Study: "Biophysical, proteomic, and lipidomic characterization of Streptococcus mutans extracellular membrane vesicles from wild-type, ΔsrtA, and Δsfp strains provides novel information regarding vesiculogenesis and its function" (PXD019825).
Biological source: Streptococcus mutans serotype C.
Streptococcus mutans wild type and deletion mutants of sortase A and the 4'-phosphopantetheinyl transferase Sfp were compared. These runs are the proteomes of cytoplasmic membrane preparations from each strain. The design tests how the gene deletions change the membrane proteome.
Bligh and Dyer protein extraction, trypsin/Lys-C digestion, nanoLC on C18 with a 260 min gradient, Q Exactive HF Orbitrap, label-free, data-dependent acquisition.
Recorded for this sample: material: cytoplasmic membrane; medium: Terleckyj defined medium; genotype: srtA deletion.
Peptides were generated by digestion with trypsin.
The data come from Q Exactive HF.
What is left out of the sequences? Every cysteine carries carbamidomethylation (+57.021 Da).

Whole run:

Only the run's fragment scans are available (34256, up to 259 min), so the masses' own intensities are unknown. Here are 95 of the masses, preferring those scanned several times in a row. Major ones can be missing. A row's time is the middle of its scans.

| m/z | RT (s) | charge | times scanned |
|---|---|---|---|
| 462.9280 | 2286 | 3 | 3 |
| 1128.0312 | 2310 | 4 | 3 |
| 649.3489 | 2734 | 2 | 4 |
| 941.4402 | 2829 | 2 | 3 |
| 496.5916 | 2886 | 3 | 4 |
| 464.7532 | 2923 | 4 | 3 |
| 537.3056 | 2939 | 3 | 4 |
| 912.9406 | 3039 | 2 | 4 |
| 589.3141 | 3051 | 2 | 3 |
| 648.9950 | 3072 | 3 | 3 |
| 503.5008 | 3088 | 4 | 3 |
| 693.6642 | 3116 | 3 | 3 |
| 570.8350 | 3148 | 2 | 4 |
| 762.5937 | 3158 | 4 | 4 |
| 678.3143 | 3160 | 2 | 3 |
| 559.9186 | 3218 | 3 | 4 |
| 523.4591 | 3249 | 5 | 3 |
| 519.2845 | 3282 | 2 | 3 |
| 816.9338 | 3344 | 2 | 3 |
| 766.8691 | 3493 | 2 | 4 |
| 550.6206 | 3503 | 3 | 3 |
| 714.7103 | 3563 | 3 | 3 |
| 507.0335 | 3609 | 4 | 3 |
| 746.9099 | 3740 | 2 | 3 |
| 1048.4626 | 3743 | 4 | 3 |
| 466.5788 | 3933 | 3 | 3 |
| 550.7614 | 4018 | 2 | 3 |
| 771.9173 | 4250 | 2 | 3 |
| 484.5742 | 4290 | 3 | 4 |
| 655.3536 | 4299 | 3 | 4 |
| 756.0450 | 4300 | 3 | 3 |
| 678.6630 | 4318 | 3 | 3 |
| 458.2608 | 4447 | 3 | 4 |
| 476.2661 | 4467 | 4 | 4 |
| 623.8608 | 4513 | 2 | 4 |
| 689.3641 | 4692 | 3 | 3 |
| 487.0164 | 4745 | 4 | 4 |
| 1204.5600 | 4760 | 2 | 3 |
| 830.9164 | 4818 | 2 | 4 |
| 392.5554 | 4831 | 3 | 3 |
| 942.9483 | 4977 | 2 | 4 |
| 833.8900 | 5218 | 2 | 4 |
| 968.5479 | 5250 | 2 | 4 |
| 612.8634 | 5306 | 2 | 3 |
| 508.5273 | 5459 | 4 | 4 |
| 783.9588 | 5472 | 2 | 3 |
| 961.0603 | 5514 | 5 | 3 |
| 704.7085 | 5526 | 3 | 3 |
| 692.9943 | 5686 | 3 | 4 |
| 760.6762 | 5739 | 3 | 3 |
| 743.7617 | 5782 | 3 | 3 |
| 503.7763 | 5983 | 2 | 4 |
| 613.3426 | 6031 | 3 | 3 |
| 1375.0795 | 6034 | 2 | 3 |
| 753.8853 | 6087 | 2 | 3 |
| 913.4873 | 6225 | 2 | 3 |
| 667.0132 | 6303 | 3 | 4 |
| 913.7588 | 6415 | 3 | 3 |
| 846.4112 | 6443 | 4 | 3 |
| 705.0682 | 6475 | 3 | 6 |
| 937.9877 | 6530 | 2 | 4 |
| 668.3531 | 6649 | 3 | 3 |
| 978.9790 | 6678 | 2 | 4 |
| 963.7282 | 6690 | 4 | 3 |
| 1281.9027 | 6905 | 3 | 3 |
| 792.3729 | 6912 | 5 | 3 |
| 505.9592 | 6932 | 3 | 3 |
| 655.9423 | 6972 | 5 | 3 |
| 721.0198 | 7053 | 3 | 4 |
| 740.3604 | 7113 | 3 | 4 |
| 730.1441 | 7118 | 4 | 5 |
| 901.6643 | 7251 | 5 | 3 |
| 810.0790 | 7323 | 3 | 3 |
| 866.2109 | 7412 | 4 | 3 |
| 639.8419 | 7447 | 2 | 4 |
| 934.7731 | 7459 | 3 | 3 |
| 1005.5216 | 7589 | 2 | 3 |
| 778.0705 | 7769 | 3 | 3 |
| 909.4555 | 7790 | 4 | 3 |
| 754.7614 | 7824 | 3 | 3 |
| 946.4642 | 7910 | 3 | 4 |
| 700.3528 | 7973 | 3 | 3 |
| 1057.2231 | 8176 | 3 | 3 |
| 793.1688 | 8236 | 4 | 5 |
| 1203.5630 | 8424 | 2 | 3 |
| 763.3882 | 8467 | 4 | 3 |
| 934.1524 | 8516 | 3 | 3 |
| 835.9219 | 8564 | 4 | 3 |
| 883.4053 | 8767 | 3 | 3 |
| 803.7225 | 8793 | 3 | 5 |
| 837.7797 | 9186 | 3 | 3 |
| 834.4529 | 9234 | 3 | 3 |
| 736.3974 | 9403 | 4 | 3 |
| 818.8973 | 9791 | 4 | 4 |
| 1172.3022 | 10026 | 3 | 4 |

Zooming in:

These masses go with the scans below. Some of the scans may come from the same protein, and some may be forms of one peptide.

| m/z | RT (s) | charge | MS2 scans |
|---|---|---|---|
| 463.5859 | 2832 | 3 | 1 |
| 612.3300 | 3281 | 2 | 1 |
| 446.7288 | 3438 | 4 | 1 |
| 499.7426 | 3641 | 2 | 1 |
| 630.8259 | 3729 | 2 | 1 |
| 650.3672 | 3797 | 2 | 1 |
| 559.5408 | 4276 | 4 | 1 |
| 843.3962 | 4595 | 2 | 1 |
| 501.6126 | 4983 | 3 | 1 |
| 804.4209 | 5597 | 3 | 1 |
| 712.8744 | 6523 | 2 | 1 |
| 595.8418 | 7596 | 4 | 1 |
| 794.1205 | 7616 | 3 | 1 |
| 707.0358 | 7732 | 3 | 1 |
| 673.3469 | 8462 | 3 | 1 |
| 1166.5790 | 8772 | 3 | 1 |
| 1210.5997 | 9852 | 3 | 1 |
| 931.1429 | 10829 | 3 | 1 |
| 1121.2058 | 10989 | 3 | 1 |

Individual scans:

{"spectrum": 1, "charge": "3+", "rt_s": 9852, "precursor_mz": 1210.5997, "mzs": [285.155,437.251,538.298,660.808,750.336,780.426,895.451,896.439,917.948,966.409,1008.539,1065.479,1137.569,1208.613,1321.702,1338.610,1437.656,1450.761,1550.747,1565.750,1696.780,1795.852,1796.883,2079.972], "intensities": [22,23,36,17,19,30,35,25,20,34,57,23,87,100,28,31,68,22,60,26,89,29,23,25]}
Assignments:
437.25 y_3+ +YVR
538.30 y_4+ +T
780.43 y_6+ +EI
895.45 y_7+ +D
1008.54 y_8+ +L
1137.57 y_9+ +E
1208.61 y_10+ +A
1321.70 y_11+ +L
1450.76 y_12+ +E
1565.75 y_13+ +D
1696.78 y_14+ +M
1795.85 y_15+ +V
750.34 b_6+
966.41 b_8+ +SE
1065.48 b_9+ +V
1338.61 b_12+ +SSV
1437.66 b_13+ +V
1550.75 b_14+ +I
917.95 b_17++ +GNL
660.81 b_12-H2O++
285.16 IGN internal
Proposed sequence: IRSDYDSEVSSVVIGNLVMDELAELDEITYVR [0.99]

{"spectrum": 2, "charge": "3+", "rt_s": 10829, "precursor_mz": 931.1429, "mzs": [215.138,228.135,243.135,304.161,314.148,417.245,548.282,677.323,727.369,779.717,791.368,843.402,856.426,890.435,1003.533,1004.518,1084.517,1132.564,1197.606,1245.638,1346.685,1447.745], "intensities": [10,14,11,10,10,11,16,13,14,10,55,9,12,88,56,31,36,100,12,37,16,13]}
Assignments:
304.16 y_2+ +ER
417.25 y_3+ +L
548.28 y_4+ +M
677.32 y_5+ +E
791.37 y_6+ +N
890.44 y_7+ +V
1003.53 y_8+ +I
1132.56 y_9+ +E
1245.64 y_10+ +L
1346.69 y_11+ +T
1447.75 y_12+ +T
228.14 b_2+ +IN
727.37 b_7+
856.43 b_8+ +E
1084.52 b_10+ +ID
1197.61 b_11+ +L
215.14 TL internal
243.14 EI internal
Proposed sequence: INQASNVEIDLFTTLEIVNEMLER [0.99]

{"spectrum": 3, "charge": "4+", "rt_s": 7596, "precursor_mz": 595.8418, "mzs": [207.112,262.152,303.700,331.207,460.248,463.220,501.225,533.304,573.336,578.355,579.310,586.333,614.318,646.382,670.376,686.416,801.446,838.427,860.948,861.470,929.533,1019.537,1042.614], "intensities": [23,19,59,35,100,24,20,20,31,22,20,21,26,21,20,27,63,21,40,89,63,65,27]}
Assignments:
331.21 y_3+ +VGR
460.25 y_4+ +E
573.34 y_5+ +I
686.42 y_6+ +L
801.45 y_7+ +D
929.53 y_8+ +K
1042.61 y_9+ +I
578.36 y_10++ +I
838.43 b_8-H2O+
Proposed sequence: ELIKDEAGIQQIIKDLIEVGR [0.90]

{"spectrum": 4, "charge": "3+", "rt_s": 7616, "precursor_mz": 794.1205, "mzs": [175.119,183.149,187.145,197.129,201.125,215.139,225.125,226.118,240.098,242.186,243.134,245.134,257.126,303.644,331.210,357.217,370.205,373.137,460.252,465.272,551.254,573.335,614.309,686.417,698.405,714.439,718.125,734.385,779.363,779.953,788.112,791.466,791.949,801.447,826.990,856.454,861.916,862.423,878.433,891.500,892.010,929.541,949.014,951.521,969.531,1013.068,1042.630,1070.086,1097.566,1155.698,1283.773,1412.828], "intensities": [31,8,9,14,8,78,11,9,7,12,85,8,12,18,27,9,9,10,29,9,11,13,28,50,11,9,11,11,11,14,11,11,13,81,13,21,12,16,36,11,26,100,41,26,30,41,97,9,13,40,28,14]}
The same neutral mass as scan 3, at another charge and at about the same time. Recurring here: that scan's y_3+, y_4+, y_5+, y_6+, y_7+, y_8+ and y_9+.
Assignments:
175.12 y_1+ +R
331.21 y_3+ +VG
460.25 y_4+ +E
573.34 y_5+ +I
686.42 y_6+ +L
801.45 y_7+ +D
929.54 y_8+ +K
465.27 y_8++
1042.63 y_9+ +I
1155.70 y_10+ +I
1283.77 y_11+ +Q
791.47 y_14++ +GIQ
826.99 y_15++ +A
891.50 y_16++ +E
949.01 y_17++ +D
1013.07 y_18++ +K
243.13 b_2+ +EL
856.45 b_8+
969.53 b_9+ +I
1097.57 b_10+ +Q
225.13 b_2-H2O+
951.52 b_9-H2O+
215.14 a_2+
788.11 p-H2O+++
242.19 IK internal
257.13 QQ internal
370.21 IQQ internal
373.14 DEAG internal
Proposed sequence: ELIKDEAGIQQIIKDLIEVGR [0.99]

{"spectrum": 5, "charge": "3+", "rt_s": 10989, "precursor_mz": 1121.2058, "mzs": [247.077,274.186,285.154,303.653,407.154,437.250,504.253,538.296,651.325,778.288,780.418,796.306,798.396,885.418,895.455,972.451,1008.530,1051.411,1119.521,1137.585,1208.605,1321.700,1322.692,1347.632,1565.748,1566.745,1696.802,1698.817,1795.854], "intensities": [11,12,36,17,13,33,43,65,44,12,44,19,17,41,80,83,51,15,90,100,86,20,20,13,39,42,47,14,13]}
Assignments:
274.19 y_2+ +VR
437.25 y_3+ +Y
538.30 y_4+ +T
780.42 y_6+ +EI
895.46 y_7+ +D
1008.53 y_8+ +L
1137.59 y_9+ +E
1208.61 y_10+ +A
1321.70 y_11+ +L
1696.80 y_14+ +MDE
796.31 b_7+
1565.75 b_15+
1795.85 b_17+ +VM
778.29 b_7-H2O+
1051.41 b_10-H2O+
285.15 IGN internal
1322.69 y_11+ isotope
1566.75 b_15+ isotope
Proposed sequence: SDYDSEVSSVVIGNLVMDELAELDEITYVR isolated at M+1 [0.85] / SDYDSEVSSVVIGN(+0.98)LVMDELAELDEITYVR [0.05]

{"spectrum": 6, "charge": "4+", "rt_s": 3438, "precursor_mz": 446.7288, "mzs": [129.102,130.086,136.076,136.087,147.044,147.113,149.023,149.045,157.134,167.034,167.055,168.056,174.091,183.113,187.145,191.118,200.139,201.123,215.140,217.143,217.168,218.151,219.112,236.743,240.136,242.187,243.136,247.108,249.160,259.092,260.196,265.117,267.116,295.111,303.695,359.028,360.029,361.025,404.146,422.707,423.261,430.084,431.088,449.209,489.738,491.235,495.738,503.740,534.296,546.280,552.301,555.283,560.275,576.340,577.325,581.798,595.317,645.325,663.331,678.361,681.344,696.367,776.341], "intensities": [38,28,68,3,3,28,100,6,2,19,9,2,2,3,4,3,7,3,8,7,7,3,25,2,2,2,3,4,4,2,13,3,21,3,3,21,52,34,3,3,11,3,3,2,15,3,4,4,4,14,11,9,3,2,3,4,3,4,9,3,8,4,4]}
Assignments:
147.11 y_1+ +K
260.20 y_2+ +L
423.26 y_3+ +Y
552.30 y_4+ +E
681.34 y_5+ +E
295.11 b_2+ +YM
776.34 b_6+
495.74 b_8++ +LT
129.10 y_1-H2O+
130.09 y_1-NH3+
242.19 y_2-H2O+
534.30 y_4-H2O+
663.33 y_5-H2O+
267.12 a_2+
136.08 imm(Y)
Proposed sequence: YMTKHDLTLEEYLK [0.99]

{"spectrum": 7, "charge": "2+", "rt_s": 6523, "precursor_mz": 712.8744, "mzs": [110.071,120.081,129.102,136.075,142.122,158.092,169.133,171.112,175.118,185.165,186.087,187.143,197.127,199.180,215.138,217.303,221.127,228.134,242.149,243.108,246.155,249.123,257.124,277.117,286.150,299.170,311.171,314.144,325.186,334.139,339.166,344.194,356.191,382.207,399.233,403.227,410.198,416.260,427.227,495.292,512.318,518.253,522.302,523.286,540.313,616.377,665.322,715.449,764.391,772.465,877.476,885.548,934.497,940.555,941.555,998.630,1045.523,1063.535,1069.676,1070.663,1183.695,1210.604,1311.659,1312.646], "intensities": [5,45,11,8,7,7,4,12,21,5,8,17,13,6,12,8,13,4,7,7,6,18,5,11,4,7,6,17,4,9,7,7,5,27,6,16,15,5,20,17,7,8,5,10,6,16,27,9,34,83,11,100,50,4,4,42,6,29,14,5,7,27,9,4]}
Assignments:
175.12 y_1+ +R
403.23 y_3+ +VE
518.25 y_4+ +D
665.32 y_5+ +F
764.39 y_6+ +V
877.48 y_7+ +L
934.50 y_8+ +G
1063.54 y_9+ +E
1210.60 y_10+ +F
1311.66 y_11+ +T
215.14 b_2+ +IT
158.09 y_1-NH3+
286.15 y_2-H2O+
1045.52 y_9-H2O+
197.13 b_2-H2O+
344.19 b_3-H2O+
187.14 a_2+
334.14 FEG internal
120.08 imm(F)
Proposed sequence: ITFEGLVFDVER [0.99]
Probably co-isolated: LGANAILGVSIAVAR, 2+, precursor 712.93. Ions: b_2+ 171.11, b_3+ 242.15, y_2+ 246.16, b_4+ 356.19, y_4+ 416.26, b_5+ 427.23, b_6+ 540.31, y_6+ 616.38, y_8+ 772.47, y_9+ 885.55, y_10+ 998.63

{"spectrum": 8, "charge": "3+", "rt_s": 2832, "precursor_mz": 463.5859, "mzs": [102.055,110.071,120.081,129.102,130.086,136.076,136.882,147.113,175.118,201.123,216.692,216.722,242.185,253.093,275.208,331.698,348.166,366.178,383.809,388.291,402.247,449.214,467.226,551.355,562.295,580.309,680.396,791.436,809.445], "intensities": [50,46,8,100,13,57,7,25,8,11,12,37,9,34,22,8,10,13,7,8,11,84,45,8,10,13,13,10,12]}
Assignments:
147.11 y_1+ +K
275.21 y_2+ +K
388.29 y_3+ +L
551.36 y_4+ +Y
680.40 y_5+ +E
809.45 y_6+ +E
253.09 b_2+ +HD
366.18 b_3+ +L
467.23 b_4+ +T
580.31 b_5+ +L
129.10 y_1-H2O+
130.09 y_1-NH3+
331.70 y_5-H2O++
791.44 y_6-H2O+
348.17 b_3-H2O+
449.21 b_4-H2O+
562.30 b_5-H2O+
242.19 LK internal
102.06 imm(E)
110.07 imm(H)
136.08 imm(Y)
Proposed sequence: HDLTLEEYLKK [0.99]

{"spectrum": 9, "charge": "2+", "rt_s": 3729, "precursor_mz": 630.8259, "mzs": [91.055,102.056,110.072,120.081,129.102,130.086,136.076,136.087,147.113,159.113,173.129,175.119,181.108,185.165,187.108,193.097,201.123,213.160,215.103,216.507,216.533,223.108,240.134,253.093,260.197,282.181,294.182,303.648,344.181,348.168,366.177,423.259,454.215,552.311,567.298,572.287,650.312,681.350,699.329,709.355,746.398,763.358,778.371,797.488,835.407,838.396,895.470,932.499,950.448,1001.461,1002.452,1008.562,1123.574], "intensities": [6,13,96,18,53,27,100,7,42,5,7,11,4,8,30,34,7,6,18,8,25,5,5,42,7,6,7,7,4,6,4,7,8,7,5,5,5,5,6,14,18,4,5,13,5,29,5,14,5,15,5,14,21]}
Against scan 8, this peptide measures about 128.10 Da lighter. The peaks in common include scan 8's b_2+, b_3+ and y_1+. Moved by the same mass: scan 8's y_3+ to 260.20 (y_2+ here), y_4+ to 423.26 (y_3+ here), y_5+ to 552.31 (y_4+ here), y_6+ to 681.35 (y_5+ here).
Assignments:
147.11 y_1+ +K
260.20 y_2+ +L
423.26 y_3+ +Y
552.31 y_4+ +E
681.35 y_5+ +E
895.47 y_7+ +TL
1008.56 y_8+ +L
1123.57 y_9+ +D
253.09 b_2+ +HD
366.18 b_3+ +L
709.36 b_6+ +TLE
838.40 b_7+ +E
1001.46 b_8+ +Y
129.10 y_1-H2O+
130.09 y_1-NH3+
348.17 b_3-H2O+
344.18 TLE internal
102.06 imm(E)
110.07 imm(H)
136.08 imm(Y)
Proposed sequence: HDLTLEEYLK [0.99]

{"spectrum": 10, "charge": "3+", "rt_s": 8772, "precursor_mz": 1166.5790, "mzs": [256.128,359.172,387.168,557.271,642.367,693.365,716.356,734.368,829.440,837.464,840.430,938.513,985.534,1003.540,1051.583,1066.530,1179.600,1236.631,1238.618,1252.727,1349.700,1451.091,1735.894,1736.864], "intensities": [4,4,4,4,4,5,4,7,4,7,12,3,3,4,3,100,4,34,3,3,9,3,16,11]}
Assignments:
693.37 y_6+
840.43 y_7+ +F
1066.53 y_9+ +PE
1179.60 y_10+ +I
1236.63 y_11+ +G
1349.70 y_12+ +L
1735.89 y_16+
734.37 b_7+
1003.54 b_10+ +LGV
716.36 b_7-H2O+
829.44 b_8-H2O+
985.53 b_10-H2O+
256.13 GTP internal
359.17 GMLG internal
387.17 PTGM internal
557.27 PTGMLG internal
Proposed sequence: LFSGTEVLGVTEEEIGTPTGMLGIPEFGTNFVR [0.90]

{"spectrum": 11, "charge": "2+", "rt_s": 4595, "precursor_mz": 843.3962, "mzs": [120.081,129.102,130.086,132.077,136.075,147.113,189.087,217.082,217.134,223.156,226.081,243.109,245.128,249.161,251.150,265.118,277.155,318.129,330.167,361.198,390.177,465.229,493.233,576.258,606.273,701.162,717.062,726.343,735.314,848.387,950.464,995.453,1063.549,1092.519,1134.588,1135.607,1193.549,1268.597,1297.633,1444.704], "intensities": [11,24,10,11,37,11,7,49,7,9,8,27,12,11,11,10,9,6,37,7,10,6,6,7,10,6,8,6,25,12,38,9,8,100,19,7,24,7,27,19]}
Assignments:
147.11 y_1+ +K
606.27 y_5+
735.31 y_6+ +E
848.39 y_7+ +I
995.45 y_8+ +F
1092.52 y_9+ +P
1193.55 y_10+ +T
217.08 b_2+ +TD
330.17 b_3+ +L
493.23 b_4+ +Y
129.10 y_1-H2O+
130.09 y_1-NH3+
726.34 y_12-H2O++
576.26 b_5-H2O+
189.09 a_2+
217.13 PF-CO internal
245.13 PF internal
249.16 LY-CO internal
265.12 YT internal
277.16 LY internal
120.08 imm(F)
136.08 imm(Y)
Proposed sequence: TDLYTPFIENSEEK [0.99]

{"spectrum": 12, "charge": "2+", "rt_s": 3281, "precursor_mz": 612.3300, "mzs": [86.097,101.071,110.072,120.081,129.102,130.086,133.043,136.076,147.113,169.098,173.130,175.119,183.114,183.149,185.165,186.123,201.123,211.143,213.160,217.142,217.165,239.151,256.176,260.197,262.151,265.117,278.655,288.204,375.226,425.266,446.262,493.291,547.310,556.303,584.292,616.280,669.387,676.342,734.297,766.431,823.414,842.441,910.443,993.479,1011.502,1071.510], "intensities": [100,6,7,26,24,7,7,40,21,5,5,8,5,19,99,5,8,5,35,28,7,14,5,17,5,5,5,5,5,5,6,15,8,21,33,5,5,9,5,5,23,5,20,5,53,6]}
Assignments:
147.11 y_1+ +K
260.20 y_2+ +I
375.23 y_3+ +D
446.26 y_4+ +A
547.31 y_5+ +T
676.34 y_6+ +E
823.41 y_7+ +F
910.44 y_8+ +S
1011.50 y_9+ +T
213.16 b_2+ +LV
129.10 y_1-H2O+
130.09 y_1-NH3+
993.48 y_9-H2O+
185.17 a_2+
173.13 VT-CO internal
183.11 VT-H2O internal
201.12 VT internal
86.10 imm(L/I)
120.08 imm(F)
Proposed sequence: LVTSFETADIK [0.99]

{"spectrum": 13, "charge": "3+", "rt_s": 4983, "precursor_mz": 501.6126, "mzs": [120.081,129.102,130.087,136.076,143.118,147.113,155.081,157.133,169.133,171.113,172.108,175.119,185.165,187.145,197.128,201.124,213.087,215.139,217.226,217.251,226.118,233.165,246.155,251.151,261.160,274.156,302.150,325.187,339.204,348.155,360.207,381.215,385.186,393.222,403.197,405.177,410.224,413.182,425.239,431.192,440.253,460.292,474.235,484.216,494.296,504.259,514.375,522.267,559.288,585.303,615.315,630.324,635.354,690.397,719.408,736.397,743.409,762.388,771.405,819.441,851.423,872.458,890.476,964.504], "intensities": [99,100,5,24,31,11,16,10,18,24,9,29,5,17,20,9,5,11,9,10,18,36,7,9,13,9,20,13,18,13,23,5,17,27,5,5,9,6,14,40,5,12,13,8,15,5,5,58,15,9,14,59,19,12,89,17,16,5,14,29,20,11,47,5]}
Assignments:
175.12 y_1+ +R
246.16 y_2+ +A
393.22 y_3+ +F
522.27 y_4+ +E
635.35 y_5+ +L
736.40 y_6+ +T
851.42 y_7+ +D
964.50 y_8+ +I
215.14 b_2+ +IT
440.25 b_4+ +QP
504.26 y_4-H2O+
197.13 b_2-H2O+
325.19 b_3-H2O+
187.15 a_2+
348.16 EFA internal
425.24 PVID internal
120.08 imm(F)
Proposed sequence: ITQPVIDTLEFAR [0.99]

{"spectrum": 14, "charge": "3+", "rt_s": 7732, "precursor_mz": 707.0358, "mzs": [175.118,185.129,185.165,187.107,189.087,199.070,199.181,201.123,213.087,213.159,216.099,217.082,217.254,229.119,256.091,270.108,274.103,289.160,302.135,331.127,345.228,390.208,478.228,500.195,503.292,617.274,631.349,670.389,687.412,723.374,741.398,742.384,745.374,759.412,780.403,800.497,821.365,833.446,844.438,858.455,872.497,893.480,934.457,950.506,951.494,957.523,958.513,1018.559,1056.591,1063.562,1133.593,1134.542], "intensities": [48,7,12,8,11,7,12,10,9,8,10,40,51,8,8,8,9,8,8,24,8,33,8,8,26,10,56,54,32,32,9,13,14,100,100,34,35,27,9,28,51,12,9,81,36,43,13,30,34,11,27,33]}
Assignments:
175.12 y_1+ +R
289.16 y_2+ +N
390.21 y_3+ +T
503.29 y_4+ +I
631.35 y_5+ +Q
759.41 y_6+ +Q
872.50 y_7+ +L
478.23 b_4+
821.37 b_7+ +VDE
934.46 b_8+ +I
741.40 y_6-H2O+
742.38 y_6-NH3+
Proposed sequence: SFKDVDEIEALLQQITNR [0.99]

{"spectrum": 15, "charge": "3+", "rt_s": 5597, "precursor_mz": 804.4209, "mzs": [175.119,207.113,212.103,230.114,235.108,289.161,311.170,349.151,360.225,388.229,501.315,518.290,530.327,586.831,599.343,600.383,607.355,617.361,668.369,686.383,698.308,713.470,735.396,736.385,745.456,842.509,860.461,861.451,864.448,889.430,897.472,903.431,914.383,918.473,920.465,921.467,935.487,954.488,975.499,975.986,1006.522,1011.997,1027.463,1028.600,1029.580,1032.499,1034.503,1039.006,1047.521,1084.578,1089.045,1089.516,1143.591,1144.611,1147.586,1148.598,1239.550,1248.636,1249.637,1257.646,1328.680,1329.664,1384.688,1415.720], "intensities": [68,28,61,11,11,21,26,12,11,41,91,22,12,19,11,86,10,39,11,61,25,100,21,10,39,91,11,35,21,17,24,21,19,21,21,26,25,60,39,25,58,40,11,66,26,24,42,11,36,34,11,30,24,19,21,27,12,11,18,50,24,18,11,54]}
Assignments:
175.12 y_1+ +R
289.16 y_2+ +N
388.23 y_3+ +V
501.32 y_4+ +L
600.38 y_5+ +V
713.47 y_6+ +L
842.51 y_7+ +E
1028.60 y_8+ +W
1257.65 y_10+ +ND
1328.68 y_11+ +A
1415.72 y_12+ +S
686.38 b_7+
897.47 b_9+ +PN
975.50 y_18-NH3++
668.37 b_7-H2O+
212.10 PN internal
230.11 QT internal
311.17 PNV internal
Proposed sequence: SKQTAGLPNVSANDWELVLVNR [0.90]

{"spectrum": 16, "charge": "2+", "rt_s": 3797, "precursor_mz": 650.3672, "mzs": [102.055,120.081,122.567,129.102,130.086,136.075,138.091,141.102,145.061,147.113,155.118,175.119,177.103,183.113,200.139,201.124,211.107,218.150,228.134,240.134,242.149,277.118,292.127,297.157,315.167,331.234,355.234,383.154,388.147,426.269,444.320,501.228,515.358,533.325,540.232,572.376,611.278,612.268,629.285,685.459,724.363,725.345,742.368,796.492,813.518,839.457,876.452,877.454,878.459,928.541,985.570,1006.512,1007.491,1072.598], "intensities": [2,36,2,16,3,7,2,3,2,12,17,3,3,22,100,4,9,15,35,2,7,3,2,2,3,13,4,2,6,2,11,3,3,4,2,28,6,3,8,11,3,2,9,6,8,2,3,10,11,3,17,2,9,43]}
Assignments:
147.11 y_1+ +K
218.15 y_2+ +A
1072.60 y_11+
228.13 b_2+ +VQ
839.46 b_8+
129.10 y_1-H2O+
130.09 y_1-NH3+
201.12 y_2-NH3+
211.11 b_2-NH3+
200.14 a_2+
297.16 GKE-H2O internal
315.17 GKE internal
102.06 imm(E)
Proposed sequence: VQPSLGKETAAAK [0.30] / VQSPLGKETAAAK [0.25]

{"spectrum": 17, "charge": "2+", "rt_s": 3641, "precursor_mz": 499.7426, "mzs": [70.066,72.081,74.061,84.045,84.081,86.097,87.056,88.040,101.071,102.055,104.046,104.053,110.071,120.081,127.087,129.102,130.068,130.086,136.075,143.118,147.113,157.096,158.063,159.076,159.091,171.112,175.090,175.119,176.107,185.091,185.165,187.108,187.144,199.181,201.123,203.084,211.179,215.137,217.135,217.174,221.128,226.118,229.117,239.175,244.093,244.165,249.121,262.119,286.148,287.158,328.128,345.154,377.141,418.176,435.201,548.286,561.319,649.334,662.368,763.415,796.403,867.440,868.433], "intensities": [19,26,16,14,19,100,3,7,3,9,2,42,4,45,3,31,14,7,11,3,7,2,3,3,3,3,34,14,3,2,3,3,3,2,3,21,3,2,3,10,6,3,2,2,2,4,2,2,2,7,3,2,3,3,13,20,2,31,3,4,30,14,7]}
Assignments:
175.12 y_1+ +R
435.20 y_3+ +ME
548.29 y_4+ +I
649.33 y_5+ +T
796.40 y_6+ +F
867.44 y_7+ +A
203.08 b_2+ +MA
286.15 y_2-H2O+
418.18 y_3-NH3+
175.09 a_2+
187.14 TI-CO internal
215.14 TI internal
221.13 FT-CO internal
249.12 FT internal
74.06 imm(T)
84.05 imm(E-H2O)
86.10 imm(L/I)
102.06 imm(E)
104.05 imm(M)
120.08 imm(F)
Proposed sequence: MAFTIMER [0.99]

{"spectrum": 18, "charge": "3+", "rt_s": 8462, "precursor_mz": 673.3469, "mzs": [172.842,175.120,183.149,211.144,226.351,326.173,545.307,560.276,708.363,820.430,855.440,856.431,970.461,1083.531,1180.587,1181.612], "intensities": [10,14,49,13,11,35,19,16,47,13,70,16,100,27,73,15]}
Assignments:
175.12 y_1+ +R
545.31 y_4+ +QEL
708.36 y_5+ +Y
855.44 y_6+ +F
970.46 y_7+ +D
1083.53 y_8+ +I
1180.59 y_9+ +P
820.43 b_7-H2O+
183.15 LP-CO internal
211.14 LP internal
326.17 PID internal
Proposed sequence: FSFETILPIDFYQELR [0.90]

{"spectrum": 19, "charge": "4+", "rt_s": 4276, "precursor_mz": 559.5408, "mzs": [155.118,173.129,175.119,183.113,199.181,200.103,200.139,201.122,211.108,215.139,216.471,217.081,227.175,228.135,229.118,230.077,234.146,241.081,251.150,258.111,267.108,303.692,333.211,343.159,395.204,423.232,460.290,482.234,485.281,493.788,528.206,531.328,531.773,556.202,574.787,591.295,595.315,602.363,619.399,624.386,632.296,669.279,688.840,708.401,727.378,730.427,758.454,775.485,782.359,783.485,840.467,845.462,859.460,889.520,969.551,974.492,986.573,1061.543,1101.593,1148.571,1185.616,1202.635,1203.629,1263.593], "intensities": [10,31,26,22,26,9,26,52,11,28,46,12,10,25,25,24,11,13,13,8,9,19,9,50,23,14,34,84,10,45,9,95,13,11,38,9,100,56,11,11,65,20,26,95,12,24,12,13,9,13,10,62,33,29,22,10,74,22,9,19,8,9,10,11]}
Assignments:
175.12 y_1+ +R
395.20 y_3+ +GY
482.23 y_4+ +S
595.32 y_5+ +I
708.40 y_6+ +L
845.46 y_7+ +H
423.23 y_7++
974.49 y_8+ +E
1061.54 y_9+ +S
1148.57 y_10+ +S
574.79 y_10++
1263.59 y_11+ +D
632.30 y_11++
688.84 y_12++ +I
460.29 b_4+
531.33 b_5+ +A
602.36 b_6+ +A
730.43 b_7+ +Q
859.46 b_8+ +E
173.13 IS-CO internal
183.11 IS-H2O internal
199.18 LI-CO internal
200.10 AQ internal
201.12 IS internal
217.08 SE internal
227.18 LI internal
229.12 ID internal
251.15 HL internal
267.11 EH internal
Proposed sequence: KFLAAAQEIDSSEHLISGYR [0.99]

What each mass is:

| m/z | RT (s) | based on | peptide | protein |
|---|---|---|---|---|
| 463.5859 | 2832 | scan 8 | HDLTLEEYLKK | D-alanyl-D-alanine carboxypeptidase family protein (A0A0A8K896) |
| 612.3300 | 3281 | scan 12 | LVTSFETADIK | polC |
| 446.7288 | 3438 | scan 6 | YMTKHDLTLEEYLK | D-alanyl-D-alanine carboxypeptidase family protein (A0A0A8K896) |
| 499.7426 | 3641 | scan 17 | MAFTIMER | polC |
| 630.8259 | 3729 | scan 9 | HDLTLEEYLK | D-alanyl-D-alanine carboxypeptidase family protein (A0A0A8K896) |
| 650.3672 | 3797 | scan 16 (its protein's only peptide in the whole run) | VQPSLGKETAAAK (only a guess) | RNASE1 of Bos taurus, a contaminant, if the peptide is right (rests on one peptide) |
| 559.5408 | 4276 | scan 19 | KFLAAAQEIDSSEHLISGYR | D-alanyl-D-alanine carboxypeptidase family protein (A0A0A8K896) |
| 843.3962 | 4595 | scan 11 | TDLYTPFIENSEEK | polC |
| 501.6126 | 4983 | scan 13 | ITQPVIDTLEFAR | polC |
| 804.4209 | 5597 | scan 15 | SKQTAGLPNVSANDWELVLVNR | D-alanyl-D-alanine carboxypeptidase family protein (A0A0A8K896) |
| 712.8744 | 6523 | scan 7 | ITFEGLVFDVER | polC |
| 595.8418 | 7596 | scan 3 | ELIKDEAGIQQIIKDLIEVGR | polC |
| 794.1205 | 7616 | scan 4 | ELIKDEAGIQQIIKDLIEVGR | polC |
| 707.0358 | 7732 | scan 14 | SFKDVDEIEALLQQITNR | nrdR |
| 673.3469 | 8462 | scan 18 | FSFETILPIDFYQELR | polC |
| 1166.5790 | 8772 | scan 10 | LFSGTEVLGVTEEEIGTPTGMLGIPEFGTNFVR | polC |
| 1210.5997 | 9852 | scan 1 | IRSDYDSEVSSVVIGNLVMDELAELDEITYVR | nrdR |
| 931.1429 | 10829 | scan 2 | INQASNVEIDLFTTLEIVNEMLER | polC |
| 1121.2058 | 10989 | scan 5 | SDYDSEVSSVVIGNLVMDELAELDEITYVR isolated at M+1 | nrdR |

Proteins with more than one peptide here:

- Scans 1, 5 and 14: 3 peptides of Transcriptional repressor NrdR (nrdR, Q8DS88). These scans cover residues 95-126 and 133-150 of its 163 residues.
- Scans 2, 3, 4, 7, 10, 11, 12, 13, 17 and 18: 9 peptides of DNA polymerase III PolC-type (polC, Q8DWE0). These scans cover residues 45-60, 63-73, 242-253, 530-542, 709-729, 826-839, 1141-1173, 1238-1245 and 1349-1372 of its 1465 residues.
- Scans 6, 8, 9, 15 and 19: 5 peptides of D-alanyl-D-alanine carboxypeptidase family protein (IGS65_008015, A0A0A8K896). These scans cover residues 53-74, 103-122 and 231-245 of its 249 residues.